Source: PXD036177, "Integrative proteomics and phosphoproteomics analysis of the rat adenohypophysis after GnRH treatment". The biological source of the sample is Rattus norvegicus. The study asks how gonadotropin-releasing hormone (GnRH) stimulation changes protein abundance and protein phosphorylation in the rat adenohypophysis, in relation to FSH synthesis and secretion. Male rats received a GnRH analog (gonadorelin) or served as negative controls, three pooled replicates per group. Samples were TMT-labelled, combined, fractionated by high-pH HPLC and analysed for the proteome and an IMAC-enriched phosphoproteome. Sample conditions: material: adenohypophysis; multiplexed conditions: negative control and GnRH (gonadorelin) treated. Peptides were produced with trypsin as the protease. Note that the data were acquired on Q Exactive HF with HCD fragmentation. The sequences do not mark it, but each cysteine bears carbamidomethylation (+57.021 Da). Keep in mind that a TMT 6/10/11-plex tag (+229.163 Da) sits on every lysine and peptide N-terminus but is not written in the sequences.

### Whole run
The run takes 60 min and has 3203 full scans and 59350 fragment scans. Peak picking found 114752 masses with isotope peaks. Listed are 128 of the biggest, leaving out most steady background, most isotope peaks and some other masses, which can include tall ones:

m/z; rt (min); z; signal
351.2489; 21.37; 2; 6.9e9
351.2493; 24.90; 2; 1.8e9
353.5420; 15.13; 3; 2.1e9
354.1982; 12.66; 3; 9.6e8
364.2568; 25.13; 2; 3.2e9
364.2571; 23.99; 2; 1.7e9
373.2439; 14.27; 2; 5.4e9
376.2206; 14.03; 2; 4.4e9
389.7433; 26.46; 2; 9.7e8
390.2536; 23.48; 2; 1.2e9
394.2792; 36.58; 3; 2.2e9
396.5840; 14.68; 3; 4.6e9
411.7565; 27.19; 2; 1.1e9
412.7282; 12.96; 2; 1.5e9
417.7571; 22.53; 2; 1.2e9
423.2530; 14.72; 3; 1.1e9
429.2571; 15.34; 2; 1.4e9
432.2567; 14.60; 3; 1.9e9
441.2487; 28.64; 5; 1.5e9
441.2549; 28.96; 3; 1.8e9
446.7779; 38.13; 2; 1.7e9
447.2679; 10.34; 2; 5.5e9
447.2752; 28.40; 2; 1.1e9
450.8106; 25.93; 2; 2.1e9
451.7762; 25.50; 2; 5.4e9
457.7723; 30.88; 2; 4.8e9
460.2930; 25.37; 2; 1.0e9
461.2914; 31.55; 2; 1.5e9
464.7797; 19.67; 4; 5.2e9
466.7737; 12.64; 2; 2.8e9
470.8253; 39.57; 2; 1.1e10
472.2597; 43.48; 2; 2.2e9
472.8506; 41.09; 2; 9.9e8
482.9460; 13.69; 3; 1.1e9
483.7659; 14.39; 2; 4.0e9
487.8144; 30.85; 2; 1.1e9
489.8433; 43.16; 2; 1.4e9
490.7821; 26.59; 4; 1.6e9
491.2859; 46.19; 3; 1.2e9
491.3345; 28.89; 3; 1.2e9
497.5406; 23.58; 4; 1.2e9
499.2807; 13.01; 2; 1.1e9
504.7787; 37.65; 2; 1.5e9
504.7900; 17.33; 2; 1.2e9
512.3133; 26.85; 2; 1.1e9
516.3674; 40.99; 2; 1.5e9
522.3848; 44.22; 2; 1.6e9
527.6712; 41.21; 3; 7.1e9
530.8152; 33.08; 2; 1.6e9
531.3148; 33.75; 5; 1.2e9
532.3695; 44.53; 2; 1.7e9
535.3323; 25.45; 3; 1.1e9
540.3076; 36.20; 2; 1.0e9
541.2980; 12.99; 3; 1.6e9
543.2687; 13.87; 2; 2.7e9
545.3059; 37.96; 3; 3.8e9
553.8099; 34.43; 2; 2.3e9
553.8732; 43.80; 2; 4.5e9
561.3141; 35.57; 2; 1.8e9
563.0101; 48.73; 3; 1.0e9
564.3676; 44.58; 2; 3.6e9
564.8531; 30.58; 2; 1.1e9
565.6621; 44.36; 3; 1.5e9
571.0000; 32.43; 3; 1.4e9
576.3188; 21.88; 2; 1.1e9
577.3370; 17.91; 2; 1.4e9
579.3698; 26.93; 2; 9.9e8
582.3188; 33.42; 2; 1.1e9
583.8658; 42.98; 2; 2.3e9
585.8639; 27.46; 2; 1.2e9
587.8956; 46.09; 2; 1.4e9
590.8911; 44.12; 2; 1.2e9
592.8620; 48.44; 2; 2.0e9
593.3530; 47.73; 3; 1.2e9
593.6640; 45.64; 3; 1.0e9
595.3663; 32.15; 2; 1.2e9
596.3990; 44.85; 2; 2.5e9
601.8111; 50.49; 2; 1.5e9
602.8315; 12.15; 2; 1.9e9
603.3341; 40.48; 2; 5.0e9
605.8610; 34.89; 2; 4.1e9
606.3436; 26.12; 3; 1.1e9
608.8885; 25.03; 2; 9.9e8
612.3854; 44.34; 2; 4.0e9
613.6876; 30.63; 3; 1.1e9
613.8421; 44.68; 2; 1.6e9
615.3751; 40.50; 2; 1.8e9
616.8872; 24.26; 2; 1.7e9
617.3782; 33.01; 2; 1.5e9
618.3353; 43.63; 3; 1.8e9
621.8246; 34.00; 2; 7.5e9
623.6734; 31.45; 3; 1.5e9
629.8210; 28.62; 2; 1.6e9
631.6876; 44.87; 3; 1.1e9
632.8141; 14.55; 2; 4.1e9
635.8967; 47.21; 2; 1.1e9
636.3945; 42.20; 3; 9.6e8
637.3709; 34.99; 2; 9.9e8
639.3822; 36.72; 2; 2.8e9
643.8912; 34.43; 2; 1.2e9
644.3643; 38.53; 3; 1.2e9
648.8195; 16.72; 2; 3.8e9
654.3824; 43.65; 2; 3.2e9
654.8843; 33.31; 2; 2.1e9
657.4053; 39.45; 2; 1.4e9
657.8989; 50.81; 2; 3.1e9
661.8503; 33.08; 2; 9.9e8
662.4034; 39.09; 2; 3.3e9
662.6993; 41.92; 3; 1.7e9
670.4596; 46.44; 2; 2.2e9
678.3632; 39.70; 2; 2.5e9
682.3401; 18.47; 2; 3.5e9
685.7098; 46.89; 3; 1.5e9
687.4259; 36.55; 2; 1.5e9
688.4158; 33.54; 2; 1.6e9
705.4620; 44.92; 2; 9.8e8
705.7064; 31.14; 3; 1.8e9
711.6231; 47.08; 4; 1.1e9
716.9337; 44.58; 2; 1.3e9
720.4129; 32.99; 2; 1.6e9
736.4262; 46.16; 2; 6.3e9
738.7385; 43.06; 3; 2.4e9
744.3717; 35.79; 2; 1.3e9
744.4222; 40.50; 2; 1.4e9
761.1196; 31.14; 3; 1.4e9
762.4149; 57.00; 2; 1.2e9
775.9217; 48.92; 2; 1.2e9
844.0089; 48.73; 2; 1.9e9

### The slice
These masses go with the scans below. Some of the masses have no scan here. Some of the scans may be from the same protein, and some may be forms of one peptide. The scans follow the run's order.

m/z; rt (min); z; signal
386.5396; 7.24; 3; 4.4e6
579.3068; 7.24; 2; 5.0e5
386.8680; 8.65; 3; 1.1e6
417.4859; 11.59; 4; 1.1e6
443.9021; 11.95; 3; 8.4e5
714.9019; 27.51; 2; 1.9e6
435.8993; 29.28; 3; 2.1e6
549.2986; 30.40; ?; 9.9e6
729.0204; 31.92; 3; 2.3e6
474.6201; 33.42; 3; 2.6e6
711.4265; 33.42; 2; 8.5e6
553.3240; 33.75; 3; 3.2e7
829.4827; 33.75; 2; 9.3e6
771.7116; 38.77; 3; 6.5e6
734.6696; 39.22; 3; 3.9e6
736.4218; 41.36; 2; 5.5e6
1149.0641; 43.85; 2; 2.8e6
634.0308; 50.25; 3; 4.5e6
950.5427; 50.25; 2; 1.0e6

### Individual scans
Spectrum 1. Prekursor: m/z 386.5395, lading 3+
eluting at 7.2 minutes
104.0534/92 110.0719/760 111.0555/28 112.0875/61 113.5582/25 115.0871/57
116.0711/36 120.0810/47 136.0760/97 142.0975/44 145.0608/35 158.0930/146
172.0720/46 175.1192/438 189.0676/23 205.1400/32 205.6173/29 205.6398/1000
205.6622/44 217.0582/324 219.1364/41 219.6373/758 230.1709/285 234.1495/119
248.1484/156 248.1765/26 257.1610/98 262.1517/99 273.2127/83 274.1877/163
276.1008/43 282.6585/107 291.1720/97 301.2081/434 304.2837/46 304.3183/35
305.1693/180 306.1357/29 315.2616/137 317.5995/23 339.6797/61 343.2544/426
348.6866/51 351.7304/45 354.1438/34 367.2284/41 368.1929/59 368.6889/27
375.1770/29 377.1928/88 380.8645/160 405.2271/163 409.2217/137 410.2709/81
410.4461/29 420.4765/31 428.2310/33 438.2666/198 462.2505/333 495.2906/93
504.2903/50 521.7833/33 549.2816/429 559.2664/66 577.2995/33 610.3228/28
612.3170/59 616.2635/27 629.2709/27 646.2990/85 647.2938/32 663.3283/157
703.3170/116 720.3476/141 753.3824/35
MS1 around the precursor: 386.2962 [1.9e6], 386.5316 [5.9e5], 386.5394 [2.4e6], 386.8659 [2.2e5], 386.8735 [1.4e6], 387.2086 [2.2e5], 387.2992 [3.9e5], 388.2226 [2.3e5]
Peak labels: 110.07 = imm(H) | 219.64 = b2²⁺ | 175.12 = y1 | 301.21 = b1 | 549.28 = y5 | 462.25 = y4 | 230.17 = intact tag | 438.27 = b2 | 305.17 = b4²⁺ | 274.19 = y2 | 405.23 = y3 | 380.86 = precursor-NH3³⁺ | 663.33 = y6 | 248.15 = b3²⁺ | 158.09 = y1-NH3 | 720.35 = y7 | 703.32 = y7-NH3 | 257.16 = y2-NH3 | 495.29 = b3 | 104.05 = imm(M) | 377.19 = b6²⁺ | 646.30 = y6-NH3 | 273.21 = a1 | 410.27 = a2 | 112.09 = imm(R-NH3) | 339.68 = b5-H2O²⁺ | 368.19 = b6-H2O²⁺ | 348.69 = b5²⁺ | 172.07 = internal-GN | 276.10 = internal-SGM | 753.38 = b6 | 145.06 = internal-SG | 189.07 = internal-GM
Suggested sequence: AHGNSGMVR (prob. 99%)

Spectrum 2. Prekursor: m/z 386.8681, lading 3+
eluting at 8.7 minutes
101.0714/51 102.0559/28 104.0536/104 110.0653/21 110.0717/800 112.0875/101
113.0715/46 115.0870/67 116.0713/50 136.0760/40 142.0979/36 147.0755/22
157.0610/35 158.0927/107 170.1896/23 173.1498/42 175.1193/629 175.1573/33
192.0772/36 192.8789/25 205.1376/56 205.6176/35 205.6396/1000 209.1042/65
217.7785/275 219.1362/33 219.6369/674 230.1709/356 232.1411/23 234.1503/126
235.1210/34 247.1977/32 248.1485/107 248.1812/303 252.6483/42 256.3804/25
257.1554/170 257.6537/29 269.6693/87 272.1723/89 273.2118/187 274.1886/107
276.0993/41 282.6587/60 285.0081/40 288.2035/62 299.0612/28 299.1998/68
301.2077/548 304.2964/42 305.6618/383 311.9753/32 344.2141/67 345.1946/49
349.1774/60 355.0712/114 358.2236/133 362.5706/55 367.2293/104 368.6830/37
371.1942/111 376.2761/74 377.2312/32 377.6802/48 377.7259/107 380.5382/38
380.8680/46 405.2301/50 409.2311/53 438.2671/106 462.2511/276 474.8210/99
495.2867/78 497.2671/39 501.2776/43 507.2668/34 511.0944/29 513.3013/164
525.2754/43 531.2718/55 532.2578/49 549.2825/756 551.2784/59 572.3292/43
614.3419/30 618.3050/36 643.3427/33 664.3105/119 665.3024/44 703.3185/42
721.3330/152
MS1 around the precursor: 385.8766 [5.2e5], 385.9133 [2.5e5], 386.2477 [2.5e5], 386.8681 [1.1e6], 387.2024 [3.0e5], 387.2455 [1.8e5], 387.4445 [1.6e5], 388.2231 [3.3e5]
Relative to scan 1, this peptide measures about 0.99 Da heavier. Recurring here: scan 1's b2²⁺, b3, b3²⁺, y1, y2, y3, y4 and y5. Shifted by that mass, divided by the ion's charge: that scan's b4²⁺ to 305.66, b5²⁺ to 349.18, y6 to 664.31, y7 to 721.33.
Peak labels: 110.07 = imm(H) | 549.28 = y5 | 219.64 = b2²⁺ | 175.12 = y1 | 301.21 = b1 | 305.66 = b4²⁺ | 230.17 = intact tag | 462.25 = y4 | 273.21 = a1 | 721.33 = y7 | 664.31 = y6 | 248.15 = b3²⁺ | 274.19 = y2 | 158.09 = y1-NH3 | 438.27 = b2 | 104.05 = imm(M) | 112.09 = imm(R-NH3) | 495.29 = b3 | 349.18 = b5²⁺ | 531.27 = y5-H2O | 405.23 = y3 | 532.26 = y5-NH3 | 380.87 = precursor-H2O³⁺ | 703.32 = y7-H2O | 276.10 = internal-SGM | 368.68 = b6-H2O²⁺
Suggested sequence: AHGN[Deamidated]SGMVR (prob. 99%)

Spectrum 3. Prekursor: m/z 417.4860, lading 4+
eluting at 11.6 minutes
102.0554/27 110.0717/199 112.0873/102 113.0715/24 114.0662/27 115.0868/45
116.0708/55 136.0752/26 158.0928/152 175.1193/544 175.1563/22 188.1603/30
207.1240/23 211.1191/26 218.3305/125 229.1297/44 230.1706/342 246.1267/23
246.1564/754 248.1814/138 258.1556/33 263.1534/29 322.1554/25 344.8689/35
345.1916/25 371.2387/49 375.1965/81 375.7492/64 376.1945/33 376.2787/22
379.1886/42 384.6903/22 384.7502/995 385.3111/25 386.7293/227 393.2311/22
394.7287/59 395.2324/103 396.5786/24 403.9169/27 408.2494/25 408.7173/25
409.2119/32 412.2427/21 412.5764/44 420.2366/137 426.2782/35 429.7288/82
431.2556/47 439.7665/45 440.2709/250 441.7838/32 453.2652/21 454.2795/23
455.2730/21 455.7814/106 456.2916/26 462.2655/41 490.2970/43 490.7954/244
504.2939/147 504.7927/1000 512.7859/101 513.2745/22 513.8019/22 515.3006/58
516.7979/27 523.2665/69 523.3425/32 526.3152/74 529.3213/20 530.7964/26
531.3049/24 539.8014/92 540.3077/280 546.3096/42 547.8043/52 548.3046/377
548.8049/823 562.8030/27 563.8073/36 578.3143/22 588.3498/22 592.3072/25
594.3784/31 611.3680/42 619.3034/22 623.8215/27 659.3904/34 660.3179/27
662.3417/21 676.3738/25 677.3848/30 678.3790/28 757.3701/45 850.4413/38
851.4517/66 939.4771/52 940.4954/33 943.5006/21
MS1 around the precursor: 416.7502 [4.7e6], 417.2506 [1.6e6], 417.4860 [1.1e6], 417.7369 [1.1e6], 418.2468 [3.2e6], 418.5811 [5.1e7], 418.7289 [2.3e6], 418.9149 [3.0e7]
Peak labels: 548.80 = y7-H2O²⁺ | 175.12 = y1 | 230.17 = intact tag | 110.07 = imm(H) | 158.09 = y1-NH3 | 455.78 = b4²⁺ | 112.09 = imm(R-NH3) | 523.27 = y4 | 431.26 = b7³⁺ | 757.37 = y6 | 379.19 = y6²⁺ | 376.19 = y3 | 660.32 = y5 | 322.16 = y5-NH3²⁺
Suggested sequence: ADHKPHFNSR (prob. 90%)

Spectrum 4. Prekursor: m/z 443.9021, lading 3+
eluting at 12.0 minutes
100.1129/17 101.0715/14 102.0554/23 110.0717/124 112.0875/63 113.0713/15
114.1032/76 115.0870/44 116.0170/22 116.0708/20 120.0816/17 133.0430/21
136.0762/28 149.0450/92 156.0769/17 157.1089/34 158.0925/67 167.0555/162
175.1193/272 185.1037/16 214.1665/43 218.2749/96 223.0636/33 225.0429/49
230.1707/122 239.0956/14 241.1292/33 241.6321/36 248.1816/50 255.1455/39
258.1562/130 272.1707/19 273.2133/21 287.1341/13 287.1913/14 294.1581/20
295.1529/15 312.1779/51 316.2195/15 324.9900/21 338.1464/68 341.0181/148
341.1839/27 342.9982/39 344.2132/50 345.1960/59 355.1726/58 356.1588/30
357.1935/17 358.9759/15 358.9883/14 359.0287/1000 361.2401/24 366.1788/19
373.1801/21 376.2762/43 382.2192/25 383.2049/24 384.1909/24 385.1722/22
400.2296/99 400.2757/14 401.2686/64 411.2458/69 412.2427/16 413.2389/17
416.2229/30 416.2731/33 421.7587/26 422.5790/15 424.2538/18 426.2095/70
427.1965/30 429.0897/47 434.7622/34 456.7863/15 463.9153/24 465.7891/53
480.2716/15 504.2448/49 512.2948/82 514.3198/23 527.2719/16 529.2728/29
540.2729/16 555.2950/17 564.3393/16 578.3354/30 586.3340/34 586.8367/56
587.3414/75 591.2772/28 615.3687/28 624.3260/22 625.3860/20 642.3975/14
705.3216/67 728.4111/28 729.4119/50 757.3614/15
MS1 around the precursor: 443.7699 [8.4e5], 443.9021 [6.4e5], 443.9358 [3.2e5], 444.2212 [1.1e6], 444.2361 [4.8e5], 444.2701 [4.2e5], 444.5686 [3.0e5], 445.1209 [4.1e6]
Peak labels: 175.12 = y1 | 110.07 = imm(H) | 230.17 = intact tag | 512.29 = y4 | 411.25 = y3 | 705.32 = b4 | 158.09 = y1-NH3 | 112.09 = imm(R-NH3) | 312.18 = y2 | 344.21 = b1 | 504.24 = b2 | 157.11 = y1-H2O | 591.28 = b3 | 133.04 = imm(C(cam)) | 625.39 = y5 | 316.22 = a1 | 295.15 = y2-NH3
Suggested sequence: NCSNLTVHR (prob. 99%)

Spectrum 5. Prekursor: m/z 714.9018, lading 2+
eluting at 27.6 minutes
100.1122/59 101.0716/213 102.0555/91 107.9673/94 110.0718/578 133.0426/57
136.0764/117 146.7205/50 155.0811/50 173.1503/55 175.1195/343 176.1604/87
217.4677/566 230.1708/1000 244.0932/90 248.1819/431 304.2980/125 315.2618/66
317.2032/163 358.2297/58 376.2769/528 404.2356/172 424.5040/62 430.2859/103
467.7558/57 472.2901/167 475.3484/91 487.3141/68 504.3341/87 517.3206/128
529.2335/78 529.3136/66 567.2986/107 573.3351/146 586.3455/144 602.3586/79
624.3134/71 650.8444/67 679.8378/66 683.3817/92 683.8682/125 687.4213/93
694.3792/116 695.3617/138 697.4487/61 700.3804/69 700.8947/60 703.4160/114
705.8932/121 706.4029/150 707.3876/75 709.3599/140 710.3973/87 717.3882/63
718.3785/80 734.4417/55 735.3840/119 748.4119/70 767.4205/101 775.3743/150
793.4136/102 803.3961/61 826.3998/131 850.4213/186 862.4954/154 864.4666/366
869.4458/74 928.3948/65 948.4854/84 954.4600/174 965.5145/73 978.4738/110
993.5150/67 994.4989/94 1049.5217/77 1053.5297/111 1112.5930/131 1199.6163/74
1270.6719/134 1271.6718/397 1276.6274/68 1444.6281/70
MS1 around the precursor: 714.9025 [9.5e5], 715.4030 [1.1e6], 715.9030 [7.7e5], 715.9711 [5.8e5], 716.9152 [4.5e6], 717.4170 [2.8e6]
Peak labels: 230.17 = intact tag | 376.28 = y1 | 101.07 = imm(Q) | 954.46 = b7 | 404.24 = b2 | 317.20 = b1 | 862.50 = y6 | 695.36 = b5 | 826.40 = b6 | 1112.59 = y8 | 705.89 = precursor-H2O²⁺ | 136.08 = imm(Y) | 1053.53 = b8 | 567.30 = b3 | 475.35 = y2 | 624.31 = b4 | 734.44 = y4
Suggested sequence: SSYGAMQVK (prob. 99%)

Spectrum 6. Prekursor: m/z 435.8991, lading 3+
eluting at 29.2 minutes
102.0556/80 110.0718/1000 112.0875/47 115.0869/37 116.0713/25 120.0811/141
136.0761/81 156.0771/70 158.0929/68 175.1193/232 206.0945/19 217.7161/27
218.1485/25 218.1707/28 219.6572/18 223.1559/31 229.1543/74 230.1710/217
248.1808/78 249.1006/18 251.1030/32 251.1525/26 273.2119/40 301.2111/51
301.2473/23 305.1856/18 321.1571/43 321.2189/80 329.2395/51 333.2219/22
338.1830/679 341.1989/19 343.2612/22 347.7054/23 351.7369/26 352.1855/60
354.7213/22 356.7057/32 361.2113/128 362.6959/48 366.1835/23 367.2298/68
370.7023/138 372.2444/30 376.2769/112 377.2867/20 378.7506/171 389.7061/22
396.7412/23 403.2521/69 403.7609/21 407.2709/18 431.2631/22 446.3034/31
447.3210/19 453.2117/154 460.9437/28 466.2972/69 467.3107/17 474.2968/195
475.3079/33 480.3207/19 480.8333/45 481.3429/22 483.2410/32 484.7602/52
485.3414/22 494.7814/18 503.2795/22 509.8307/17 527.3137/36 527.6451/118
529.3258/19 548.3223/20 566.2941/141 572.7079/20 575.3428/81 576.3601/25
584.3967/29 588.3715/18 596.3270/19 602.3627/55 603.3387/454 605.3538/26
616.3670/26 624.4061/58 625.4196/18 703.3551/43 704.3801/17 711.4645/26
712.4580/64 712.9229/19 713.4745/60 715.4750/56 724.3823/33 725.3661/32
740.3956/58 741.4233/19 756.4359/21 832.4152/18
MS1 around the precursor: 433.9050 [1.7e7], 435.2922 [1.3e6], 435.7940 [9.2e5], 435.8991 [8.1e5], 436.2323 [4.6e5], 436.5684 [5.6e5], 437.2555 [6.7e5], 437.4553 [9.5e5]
Peak labels: 110.07 = imm(H) | 338.18 = y2 | 603.34 = b3 | 175.12 = y1 | 230.17 = intact tag | 474.30 = b2 | 453.21 = y3 | 566.29 = y4 | 370.70 = b4²⁺ | 361.21 = b1 | 575.34 = a3 | 136.08 = imm(Y) | 158.09 = y1-NH3 | 740.40 = b4 | 484.76 = b6²⁺ | 112.09 = imm(R-NH3) | 321.16 = y2-NH3 | 703.36 = y5 | 223.16 = internal-HI-CO | 446.30 = a2 | 251.15 = internal-HI
Suggested sequence: MLQ[Deamidated]HIDYR (prob. 99%)

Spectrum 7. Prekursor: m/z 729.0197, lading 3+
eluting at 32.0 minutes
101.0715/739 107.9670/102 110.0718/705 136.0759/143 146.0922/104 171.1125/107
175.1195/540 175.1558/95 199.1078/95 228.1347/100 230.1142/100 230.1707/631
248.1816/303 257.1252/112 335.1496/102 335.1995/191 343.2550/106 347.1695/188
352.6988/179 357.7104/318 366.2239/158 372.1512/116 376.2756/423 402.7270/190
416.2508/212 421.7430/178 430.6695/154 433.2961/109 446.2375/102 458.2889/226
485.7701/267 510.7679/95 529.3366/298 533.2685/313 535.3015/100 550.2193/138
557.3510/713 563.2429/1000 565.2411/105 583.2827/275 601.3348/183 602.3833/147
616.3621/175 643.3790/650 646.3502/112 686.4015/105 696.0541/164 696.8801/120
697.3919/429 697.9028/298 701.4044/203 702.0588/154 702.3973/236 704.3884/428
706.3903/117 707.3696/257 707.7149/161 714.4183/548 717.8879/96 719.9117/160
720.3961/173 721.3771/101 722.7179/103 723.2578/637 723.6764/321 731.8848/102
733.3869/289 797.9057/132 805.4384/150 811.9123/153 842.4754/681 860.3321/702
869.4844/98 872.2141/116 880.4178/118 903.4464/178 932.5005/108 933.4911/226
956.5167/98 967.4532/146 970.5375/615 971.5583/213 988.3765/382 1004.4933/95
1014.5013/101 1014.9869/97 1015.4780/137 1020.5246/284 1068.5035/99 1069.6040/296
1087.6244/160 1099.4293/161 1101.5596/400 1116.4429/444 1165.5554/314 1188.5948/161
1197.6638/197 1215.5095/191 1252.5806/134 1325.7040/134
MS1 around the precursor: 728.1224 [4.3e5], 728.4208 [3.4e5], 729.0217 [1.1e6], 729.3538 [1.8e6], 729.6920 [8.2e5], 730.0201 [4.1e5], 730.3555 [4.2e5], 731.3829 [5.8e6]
Peak labels: 563.24 = y4 | 101.07 = imm(Q) | 110.07 = imm(H) | 860.33 = y6 | 842.48 = b5 | 643.38 = b3 | 230.17 = intact tag | 970.54 = b6 | 714.42 = b4 | 175.12 = y1 | 1116.44 = y8 | 697.39 = b4-NH3 | 988.38 = y7 | 529.34 = b2 | 1069.60 = b7 | 416.25 = b1 | 1197.66 = b8 | 1215.51 = y9 | 1099.43 = y8-NH3 | 430.67 = y6²⁺ | 811.91 = b11²⁺ | 550.22 = y8-NH3²⁺ | 1325.70 = b9 | 731.88 = b10²⁺ | 335.15 = y2
Suggested sequence: WLNAQQVQQHCPMCR (prob. 99%)

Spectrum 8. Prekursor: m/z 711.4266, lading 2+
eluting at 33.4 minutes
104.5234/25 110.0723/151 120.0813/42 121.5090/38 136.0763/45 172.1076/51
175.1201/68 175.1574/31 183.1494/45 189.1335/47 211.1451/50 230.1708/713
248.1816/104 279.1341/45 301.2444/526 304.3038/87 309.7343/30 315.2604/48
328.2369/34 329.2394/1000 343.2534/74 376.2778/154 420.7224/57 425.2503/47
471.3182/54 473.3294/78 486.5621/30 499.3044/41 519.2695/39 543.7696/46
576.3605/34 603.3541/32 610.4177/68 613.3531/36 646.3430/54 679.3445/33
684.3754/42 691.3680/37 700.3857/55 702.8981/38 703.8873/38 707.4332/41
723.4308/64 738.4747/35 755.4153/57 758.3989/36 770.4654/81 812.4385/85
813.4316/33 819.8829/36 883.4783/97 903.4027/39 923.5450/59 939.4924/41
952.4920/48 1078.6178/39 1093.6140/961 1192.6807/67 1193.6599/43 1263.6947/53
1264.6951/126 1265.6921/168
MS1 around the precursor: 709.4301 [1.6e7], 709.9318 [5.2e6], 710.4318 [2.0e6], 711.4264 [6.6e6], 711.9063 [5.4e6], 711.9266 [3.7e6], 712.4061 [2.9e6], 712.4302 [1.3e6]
Peak labels: 329.24 = b1 | 1093.61 = y13 | 230.17 = intact tag | 301.24 = a1 | 883.48 = y11 | 812.44 = y10 | 175.12 = y1 | 610.42 = b4 | 923.55 = b9 | 755.42 = y9 | 211.15 = internal-PL | 183.15 = internal-PL-CO | 684.38 = y8 | 499.30 = y5 | 702.90 = precursor-NH3²⁺ | 613.35 = y7 | 738.47 = b6
Suggested sequence: VPLAGAAGGPGIGR (prob. 99%)

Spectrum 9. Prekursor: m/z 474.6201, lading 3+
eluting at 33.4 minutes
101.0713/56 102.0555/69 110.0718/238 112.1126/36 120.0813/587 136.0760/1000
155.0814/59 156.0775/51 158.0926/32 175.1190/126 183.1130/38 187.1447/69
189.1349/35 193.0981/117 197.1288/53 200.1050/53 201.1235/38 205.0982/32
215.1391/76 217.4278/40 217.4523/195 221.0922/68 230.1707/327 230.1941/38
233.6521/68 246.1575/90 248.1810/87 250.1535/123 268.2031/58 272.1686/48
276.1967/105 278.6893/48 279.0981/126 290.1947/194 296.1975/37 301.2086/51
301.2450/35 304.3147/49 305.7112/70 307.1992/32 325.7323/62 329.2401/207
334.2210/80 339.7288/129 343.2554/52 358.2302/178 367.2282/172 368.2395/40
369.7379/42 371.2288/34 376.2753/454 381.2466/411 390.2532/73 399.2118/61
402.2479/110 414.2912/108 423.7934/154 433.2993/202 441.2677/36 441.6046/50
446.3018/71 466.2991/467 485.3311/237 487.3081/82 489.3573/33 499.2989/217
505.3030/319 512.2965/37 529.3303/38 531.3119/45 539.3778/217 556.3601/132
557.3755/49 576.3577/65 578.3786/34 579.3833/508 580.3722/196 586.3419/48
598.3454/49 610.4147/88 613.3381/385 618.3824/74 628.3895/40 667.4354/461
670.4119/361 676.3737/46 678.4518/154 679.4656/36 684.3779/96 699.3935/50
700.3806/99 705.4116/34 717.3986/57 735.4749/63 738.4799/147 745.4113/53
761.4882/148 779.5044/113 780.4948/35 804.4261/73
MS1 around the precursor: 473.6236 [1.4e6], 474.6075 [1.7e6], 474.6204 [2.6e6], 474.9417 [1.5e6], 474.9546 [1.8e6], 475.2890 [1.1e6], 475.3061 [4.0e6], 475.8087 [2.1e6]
The same neutral mass as scan 8, in a different charge state and at about the same time. The peaks in common include that scan's b1, b4, b6, y1, y5, y7 and y8.
Peak labels: 667.44 = b5 | 613.34 = y7 | 230.17 = intact tag | 499.30 = y5 | 539.38 = b3 | 329.24 = b1 | 738.48 = b6 | 175.12 = y1 | 250.15 = y5²⁺ | 402.25 = y4 | 684.38 = y8 | 610.41 = b4 | 301.25 = a1 | 158.09 = y1-NH3
Suggested sequence: VPLAGAAGGPGIGR (prob. 99%)

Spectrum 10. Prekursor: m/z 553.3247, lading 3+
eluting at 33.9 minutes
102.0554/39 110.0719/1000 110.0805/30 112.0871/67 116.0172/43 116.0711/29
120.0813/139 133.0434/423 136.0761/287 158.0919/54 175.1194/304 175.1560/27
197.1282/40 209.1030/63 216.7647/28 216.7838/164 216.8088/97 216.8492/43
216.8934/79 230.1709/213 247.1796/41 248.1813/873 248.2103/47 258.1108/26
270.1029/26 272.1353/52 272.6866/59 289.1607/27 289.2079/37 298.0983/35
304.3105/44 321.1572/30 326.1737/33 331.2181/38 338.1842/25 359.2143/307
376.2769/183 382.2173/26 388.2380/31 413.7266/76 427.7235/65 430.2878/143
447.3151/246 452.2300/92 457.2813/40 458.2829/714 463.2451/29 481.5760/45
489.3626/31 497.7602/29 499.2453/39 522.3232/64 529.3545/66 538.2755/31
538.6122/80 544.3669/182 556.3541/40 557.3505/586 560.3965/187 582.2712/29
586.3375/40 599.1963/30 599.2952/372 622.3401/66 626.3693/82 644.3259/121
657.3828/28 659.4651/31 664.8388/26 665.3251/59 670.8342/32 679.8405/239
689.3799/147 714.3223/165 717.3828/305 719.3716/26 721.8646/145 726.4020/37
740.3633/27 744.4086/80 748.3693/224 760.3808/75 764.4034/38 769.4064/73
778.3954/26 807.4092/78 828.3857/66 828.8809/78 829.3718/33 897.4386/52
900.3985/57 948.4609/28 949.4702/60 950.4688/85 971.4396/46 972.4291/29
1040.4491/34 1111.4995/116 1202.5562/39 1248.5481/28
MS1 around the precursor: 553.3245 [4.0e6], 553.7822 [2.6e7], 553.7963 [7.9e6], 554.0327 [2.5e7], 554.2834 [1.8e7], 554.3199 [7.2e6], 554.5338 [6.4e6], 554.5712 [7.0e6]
Peak labels: 458.28 = b2 | 447.32 = y2 | 230.17 = intact tag | 376.28 = y1 | 544.37 = y3 | 430.29 = a2 | 744.41 = b5 | 272.69 = y3²⁺ | 586.34 = b3 | 102.06 = imm(E) | 726.40 = b5-H2O | 657.38 = b4
Suggested sequence: DLQASLQEPAK (prob. 99%)

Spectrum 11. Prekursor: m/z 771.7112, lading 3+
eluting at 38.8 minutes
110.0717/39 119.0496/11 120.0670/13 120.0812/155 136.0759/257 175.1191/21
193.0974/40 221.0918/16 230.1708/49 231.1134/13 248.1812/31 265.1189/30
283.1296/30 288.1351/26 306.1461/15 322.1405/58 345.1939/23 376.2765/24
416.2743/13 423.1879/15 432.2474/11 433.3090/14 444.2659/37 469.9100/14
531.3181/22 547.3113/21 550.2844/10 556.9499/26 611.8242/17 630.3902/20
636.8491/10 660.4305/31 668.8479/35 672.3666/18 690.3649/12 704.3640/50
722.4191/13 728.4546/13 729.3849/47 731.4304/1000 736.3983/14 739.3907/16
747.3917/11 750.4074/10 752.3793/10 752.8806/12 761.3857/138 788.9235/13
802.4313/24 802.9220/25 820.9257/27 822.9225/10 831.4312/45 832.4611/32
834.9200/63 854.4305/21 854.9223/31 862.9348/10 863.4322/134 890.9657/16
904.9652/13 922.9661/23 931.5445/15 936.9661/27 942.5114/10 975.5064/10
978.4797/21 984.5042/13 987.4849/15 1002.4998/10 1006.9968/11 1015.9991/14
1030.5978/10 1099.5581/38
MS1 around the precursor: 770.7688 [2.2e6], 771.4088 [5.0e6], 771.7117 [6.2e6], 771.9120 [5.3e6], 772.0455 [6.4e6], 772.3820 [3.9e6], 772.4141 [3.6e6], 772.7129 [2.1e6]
Peak labels: 136.08 = imm(Y) | 120.08 = imm(F) | 761.39 = b9²⁺ | 863.43 = b11²⁺ | 834.92 = b10²⁺ | 322.14 = y3-H2O | 704.36 = b8²⁺ | 230.17 = intact tag | 668.85 = b7²⁺ | 854.92 = b11-NH3²⁺ | 283.13 = y2 | 265.12 = y2-H2O | 936.97 = b12²⁺ | 288.14 = internal-GFT-H2O | 978.48 = b13-H2O²⁺ | 854.43 = b11-H2O²⁺ | 611.82 = b6²⁺ | 987.48 = b13²⁺ | 306.15 = internal-GFT | 423.19 = y4-H2O | 1016.00 = b14²⁺ | 120.07 = y1 | 752.88 = b9-H2O²⁺ iso1 | 1007.00 = b14-H2O²⁺ | 752.38 = b9-H2O²⁺
Suggested sequence: TKEEM[Oxidation]ENANFGFTGYT (prob. 99%)

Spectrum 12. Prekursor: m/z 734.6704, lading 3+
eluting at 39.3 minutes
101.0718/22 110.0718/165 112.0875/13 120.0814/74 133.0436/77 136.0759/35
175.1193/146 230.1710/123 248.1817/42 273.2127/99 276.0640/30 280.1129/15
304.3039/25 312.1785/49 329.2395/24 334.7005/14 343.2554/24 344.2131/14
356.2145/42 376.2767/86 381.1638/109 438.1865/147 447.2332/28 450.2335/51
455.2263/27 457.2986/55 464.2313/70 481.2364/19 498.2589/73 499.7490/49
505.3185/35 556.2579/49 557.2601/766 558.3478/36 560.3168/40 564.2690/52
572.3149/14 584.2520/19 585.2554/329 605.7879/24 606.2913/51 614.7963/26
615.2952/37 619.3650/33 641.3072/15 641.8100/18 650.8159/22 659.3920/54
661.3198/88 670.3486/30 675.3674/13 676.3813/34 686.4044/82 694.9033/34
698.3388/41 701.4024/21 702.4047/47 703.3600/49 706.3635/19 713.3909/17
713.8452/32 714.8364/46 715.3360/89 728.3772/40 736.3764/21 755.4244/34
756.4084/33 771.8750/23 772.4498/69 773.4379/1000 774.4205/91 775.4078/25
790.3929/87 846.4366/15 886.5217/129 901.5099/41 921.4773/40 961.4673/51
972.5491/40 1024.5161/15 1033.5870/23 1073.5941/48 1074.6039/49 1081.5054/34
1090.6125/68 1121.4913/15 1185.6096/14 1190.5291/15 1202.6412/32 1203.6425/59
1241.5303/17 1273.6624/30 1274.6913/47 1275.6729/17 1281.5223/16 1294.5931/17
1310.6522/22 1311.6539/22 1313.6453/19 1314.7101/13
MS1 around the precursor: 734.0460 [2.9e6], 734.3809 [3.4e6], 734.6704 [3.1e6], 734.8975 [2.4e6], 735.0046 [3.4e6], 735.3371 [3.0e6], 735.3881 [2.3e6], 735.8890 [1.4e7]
Peak labels: 110.07 = imm(H) | 175.12 = y1 | 230.17 = intact tag | 661.32 = y4 | 686.40 = b4 | 133.04 = imm(C(cam)) | 120.08 = imm(F) | 498.26 = y3 | 457.30 = b2 | 961.47 = b6 | 312.18 = y2 | 921.48 = y6 | 558.35 = b3 | 136.08 = imm(Y) | 1081.51 = y7 | 329.24 = b1 | 101.07 = imm(Q) | 481.24 = y3-NH3 | 1241.53 = y8 | 1281.52 = b8 | 846.44 = b5 | 1121.49 = b7 | 112.09 = imm(R-NH3)
Suggested sequence: VQTQCDCCFLYWHR (prob. 99%)

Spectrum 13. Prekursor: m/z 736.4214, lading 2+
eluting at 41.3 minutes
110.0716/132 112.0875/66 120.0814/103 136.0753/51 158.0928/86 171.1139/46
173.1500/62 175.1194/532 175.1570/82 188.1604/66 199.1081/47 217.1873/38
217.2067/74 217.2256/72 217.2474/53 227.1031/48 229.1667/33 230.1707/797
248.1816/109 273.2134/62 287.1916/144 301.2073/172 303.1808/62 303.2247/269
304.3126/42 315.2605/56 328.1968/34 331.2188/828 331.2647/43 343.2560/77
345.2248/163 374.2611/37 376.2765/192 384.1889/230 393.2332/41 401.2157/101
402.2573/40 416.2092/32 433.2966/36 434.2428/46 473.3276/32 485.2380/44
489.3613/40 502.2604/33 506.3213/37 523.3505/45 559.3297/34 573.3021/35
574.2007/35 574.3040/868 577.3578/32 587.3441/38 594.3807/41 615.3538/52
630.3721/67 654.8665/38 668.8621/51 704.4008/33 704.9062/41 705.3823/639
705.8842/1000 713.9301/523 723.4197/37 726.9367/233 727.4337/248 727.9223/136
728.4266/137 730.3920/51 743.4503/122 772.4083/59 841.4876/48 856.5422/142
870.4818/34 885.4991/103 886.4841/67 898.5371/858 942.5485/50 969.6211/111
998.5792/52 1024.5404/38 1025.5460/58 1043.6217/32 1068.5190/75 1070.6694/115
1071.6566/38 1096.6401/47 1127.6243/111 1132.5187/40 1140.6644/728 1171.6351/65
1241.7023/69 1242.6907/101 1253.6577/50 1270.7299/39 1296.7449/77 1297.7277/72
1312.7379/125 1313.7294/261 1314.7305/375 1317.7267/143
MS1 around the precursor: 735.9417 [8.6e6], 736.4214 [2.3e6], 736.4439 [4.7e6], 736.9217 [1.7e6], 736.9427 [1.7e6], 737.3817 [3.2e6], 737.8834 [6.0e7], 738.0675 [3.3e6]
Peak labels: 574.30 = b4 | 898.54 = y8 | 230.17 = intact tag | 175.12 = y1 | 301.21 = b1 | 345.22 = y3 | 1127.62 = b9 | 885.50 = b7 | 158.09 = y1-NH3 | 1297.73 = b11 | 112.09 = imm(R-NH3) | 1171.64 = y11 | 273.21 = a1 | 772.41 = b6 | 998.58 = b8 | 402.26 = b2 | 587.34 = y5 | 374.26 = a2 | 328.20 = y3-NH3
Suggested sequence: ATGDPTLLELGR (prob. 99%)

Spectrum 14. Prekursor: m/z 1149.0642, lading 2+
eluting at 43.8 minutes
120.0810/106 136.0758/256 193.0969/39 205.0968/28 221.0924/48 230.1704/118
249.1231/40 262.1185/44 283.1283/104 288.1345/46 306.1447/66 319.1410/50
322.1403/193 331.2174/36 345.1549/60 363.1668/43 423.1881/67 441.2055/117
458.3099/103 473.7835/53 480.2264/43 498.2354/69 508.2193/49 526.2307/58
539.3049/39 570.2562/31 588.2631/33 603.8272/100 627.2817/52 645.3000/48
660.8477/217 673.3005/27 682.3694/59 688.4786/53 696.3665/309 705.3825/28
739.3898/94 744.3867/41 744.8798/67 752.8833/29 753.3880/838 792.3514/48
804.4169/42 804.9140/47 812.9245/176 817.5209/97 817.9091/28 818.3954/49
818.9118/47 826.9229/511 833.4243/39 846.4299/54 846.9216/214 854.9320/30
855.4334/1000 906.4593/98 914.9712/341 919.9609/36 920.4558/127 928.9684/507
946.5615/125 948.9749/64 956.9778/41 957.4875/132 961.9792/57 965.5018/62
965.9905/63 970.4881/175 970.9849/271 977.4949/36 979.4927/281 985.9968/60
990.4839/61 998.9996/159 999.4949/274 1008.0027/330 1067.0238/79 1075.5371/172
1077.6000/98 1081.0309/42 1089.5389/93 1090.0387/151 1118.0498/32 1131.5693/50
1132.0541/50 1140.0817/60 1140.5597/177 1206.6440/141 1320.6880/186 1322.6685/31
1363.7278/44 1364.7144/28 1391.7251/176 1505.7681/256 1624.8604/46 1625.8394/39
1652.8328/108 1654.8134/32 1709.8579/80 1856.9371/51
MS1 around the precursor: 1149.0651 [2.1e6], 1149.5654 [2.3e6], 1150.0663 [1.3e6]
Compared with scan 11, the neutral mass is about 16.00 Da lighter. The peaks in common include scan 11's y2. Moved by the same mass, divided by the ion's charge: scan 11's b8²⁺ to 696.37, b9²⁺ to 753.39, b10²⁺ to 826.92, b11²⁺ to 855.43, b12²⁺ to 928.97.
Peak labels: 855.43 = b11²⁺ | 753.39 = b9²⁺ | 826.92 = b10²⁺ | 928.97 = b12²⁺ | 1008.00 = b14²⁺ | 696.37 = b8²⁺ | 979.49 = b13²⁺ | 999.49 = b14-NH3²⁺ | 970.98 = b13-NH3²⁺ | 1505.77 = b9 | 136.08 = imm(Y) | 846.92 = b11-NH3²⁺ | 322.14 = y3-H2O | 1320.69 = b7 | 1140.56 = precursor-NH3²⁺ | 1391.73 = b8 | 970.49 = b13-H2O²⁺ | 999.00 = b14-H2O²⁺ | 1090.04 = b15²⁺ iso1 | 1206.64 = b6 | 920.46 = b12-NH3²⁺ | 946.56 = b4 | 230.17 = intact tag | 1652.83 = b10 | 120.08 = imm(F) | 283.13 = y2 | 1077.60 = b5 | 817.52 = b3 | 1089.54 = b15²⁺ | 1709.86 = b11 | 423.19 = y4-H2O | 744.88 = b9-NH3²⁺ | 306.14 = internal-GFT | 846.43 = b11-H2O²⁺ | 688.48 = b2 | 627.28 = y6-H2O | 1856.94 = b12 | 319.14 = internal-NFG | 221.09 = internal-GY | 792.35 = y7 | 288.13 = internal-GFT-H2O | 262.12 = internal-NF | 1363.73 = a8 | 363.17 = internal-GFTG | 1081.03 = b15-NH3²⁺ | 744.39 = b9-H2O²⁺ | 249.12 = internal-FT | 193.10 = internal-GY-CO | 331.22 = b1 | 919.96 = b12-H2O²⁺ | 588.26 = y5 | 570.26 = y5-H2O | 205.10 = internal-FG | 817.91 = b10-H2O²⁺
Suggested sequence: TKEEMENANFGFTGYT (prob. 99%)

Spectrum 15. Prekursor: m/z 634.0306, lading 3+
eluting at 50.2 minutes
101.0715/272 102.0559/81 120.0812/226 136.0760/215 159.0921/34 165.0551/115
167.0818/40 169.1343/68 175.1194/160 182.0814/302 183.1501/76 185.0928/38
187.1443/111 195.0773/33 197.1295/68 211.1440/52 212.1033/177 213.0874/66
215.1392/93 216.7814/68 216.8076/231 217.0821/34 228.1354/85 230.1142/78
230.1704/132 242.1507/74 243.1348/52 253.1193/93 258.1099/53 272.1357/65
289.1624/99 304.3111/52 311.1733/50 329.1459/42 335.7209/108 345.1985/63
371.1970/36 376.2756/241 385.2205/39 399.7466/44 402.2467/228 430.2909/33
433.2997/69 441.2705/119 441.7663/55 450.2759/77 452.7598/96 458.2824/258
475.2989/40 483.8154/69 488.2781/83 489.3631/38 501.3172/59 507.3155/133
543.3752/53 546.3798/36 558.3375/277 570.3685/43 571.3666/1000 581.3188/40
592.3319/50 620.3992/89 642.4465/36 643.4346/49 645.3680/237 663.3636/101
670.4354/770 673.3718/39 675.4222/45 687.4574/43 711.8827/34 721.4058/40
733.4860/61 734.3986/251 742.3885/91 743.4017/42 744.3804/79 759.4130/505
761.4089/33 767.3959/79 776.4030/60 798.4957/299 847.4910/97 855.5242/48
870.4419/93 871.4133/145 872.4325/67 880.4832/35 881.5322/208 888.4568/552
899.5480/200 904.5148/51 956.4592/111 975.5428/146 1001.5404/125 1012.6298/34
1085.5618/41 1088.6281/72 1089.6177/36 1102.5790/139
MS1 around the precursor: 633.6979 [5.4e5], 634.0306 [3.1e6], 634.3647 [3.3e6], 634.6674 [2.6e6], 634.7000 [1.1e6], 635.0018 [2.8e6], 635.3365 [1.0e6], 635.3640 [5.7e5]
Peak labels: 571.37 = b3 | 670.44 = b4 | 888.46 = y8 | 759.41 = y7 | 798.50 = b5 | 558.34 = y5 | 101.07 = imm(Q) | 458.28 = b2 | 645.37 = y6 | 402.25 = y3 | 881.53 = b6-H2O | 899.55 = b6 | 212.10 = internal-QT-H2O | 175.12 = y1 | 1102.58 = y10 | 230.17 = intact tag | 1001.54 = y9 | 187.14 = internal-TL-CO | 289.16 = y2 | 215.14 = internal-TL | 870.44 = y8-H2O | 742.39 = y7-NH3 | 228.14 = internal-VQ | 102.06 = imm(E) | 230.11 = internal-QT | 197.13 = internal-TL-H2O | 272.14 = y2-NH3 | 345.20 = b1 | 501.32 = y4 | 543.38 = a3 | 243.13 = internal-LE | 1085.56 = y10-NH3 | 385.22 = y3-NH3 | 1012.63 = b7 | 430.29 = a2
Suggested sequence: DLLVQTLENSGVLNR (prob. 99%)

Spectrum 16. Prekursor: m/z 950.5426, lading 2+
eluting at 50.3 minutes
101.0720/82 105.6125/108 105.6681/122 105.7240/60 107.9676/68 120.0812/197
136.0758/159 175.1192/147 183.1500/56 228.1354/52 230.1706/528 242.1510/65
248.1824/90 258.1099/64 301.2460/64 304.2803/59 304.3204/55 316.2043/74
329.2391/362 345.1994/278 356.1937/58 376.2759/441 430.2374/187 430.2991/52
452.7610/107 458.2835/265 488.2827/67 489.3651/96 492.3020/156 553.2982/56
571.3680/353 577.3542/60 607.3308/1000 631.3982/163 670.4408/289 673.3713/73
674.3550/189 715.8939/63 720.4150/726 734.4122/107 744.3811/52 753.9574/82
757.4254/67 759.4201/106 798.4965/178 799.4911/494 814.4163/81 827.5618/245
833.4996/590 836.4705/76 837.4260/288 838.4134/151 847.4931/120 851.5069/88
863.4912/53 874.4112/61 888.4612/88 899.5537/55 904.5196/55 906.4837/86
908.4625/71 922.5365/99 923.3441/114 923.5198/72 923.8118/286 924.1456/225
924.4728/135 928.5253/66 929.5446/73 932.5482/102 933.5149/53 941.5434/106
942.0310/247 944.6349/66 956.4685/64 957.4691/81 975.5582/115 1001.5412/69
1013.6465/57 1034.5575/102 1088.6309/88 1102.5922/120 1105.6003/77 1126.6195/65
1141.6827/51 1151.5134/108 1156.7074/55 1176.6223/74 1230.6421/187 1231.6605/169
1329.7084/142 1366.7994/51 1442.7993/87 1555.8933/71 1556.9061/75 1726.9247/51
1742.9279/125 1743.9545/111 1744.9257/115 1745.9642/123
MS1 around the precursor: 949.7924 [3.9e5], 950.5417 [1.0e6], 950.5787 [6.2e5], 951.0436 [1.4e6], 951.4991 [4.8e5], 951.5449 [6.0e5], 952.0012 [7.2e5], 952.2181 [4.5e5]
Same neutral mass as scan 15, at another charge and at about the same time. Shared peaks include scan 15's b4, b5, b6, y1, y7, y8, y9 and y10.
Peak labels: 230.17 = intact tag | 571.37 = b3 | 670.44 = b4 | 345.20 = b1 | 458.28 = b2 | 942.03 = precursor-NH3²⁺ | 1230.64 = y11 | 798.50 = b5 | 175.12 = y1 | 1329.71 = y12 | 1102.59 = y10 | 941.54 = precursor-H2O²⁺ | 759.42 = y7 | 888.46 = y8 | 1442.80 = y13 | 101.07 = imm(Q) | 1556.91 = y14 iso1 | 1555.89 = y14 | 1001.54 = y9 | 899.55 = b6 | 1141.68 = b8
Suggested sequence: DLLVQTLENSGVLNR (prob. 99%)

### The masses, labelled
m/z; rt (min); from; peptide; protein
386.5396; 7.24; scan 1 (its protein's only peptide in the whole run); AHGNSGMVR; Rpl35a (rests on one peptide)
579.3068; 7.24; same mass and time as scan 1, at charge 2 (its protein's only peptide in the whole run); AHGNSGMVR; Rpl35a (rests on one peptide)
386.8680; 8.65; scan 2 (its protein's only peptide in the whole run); AHGN[Deamidated]SGMVR; Rpl35a (rests on one peptide)
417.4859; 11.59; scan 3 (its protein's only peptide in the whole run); ADHKPHFNSR; Snx16 (rests on one peptide)
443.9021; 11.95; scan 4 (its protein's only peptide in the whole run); NCSNLTVHR; Bcl11b (rests on one peptide)
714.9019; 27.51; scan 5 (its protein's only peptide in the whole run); SSYGAMQVK; Tent4a (rests on one peptide)
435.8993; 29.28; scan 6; MLQ[Deamidated]HIDYR; Snrpb (or a close relative)
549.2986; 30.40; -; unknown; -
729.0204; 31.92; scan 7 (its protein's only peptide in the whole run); WLNAQQVQQHCPMCR; Anapc11 (rests on one peptide)
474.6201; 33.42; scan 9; VPLAGAAGGPGIGR; Snrpb
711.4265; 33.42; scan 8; VPLAGAAGGPGIGR; Snrpb
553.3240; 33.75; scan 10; DLQASLQEPAK; Ica1
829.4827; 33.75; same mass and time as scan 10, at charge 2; DLQASLQEPAK; Ica1
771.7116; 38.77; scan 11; TKEEM[Oxidation]ENANFGFTGYT; a variant or close relative of Yjefn3
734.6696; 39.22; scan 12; VQTQCDCCFLYWHR; Washc4
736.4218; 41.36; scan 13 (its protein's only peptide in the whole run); ATGDPTLLELGR; Edem2 (rests on one peptide)
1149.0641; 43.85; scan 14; TKEEMENANFGFTGYT; a variant or close relative of Yjefn3
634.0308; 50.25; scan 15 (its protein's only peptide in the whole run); DLLVQTLENSGVLNR; Cep43 (rests on one peptide)
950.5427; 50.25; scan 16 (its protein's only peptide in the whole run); DLLVQTLENSGVLNR; Cep43 (rests on one peptide)

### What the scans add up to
- Scans 6, 8 and 9: 2 peptides of Small nuclear ribonucleoprotein-associated protein B (Snrpb, P17136). These scans cover residues 9-16 and 95-108 of its 231 residues. 1 of the peptides could also come from a close relative.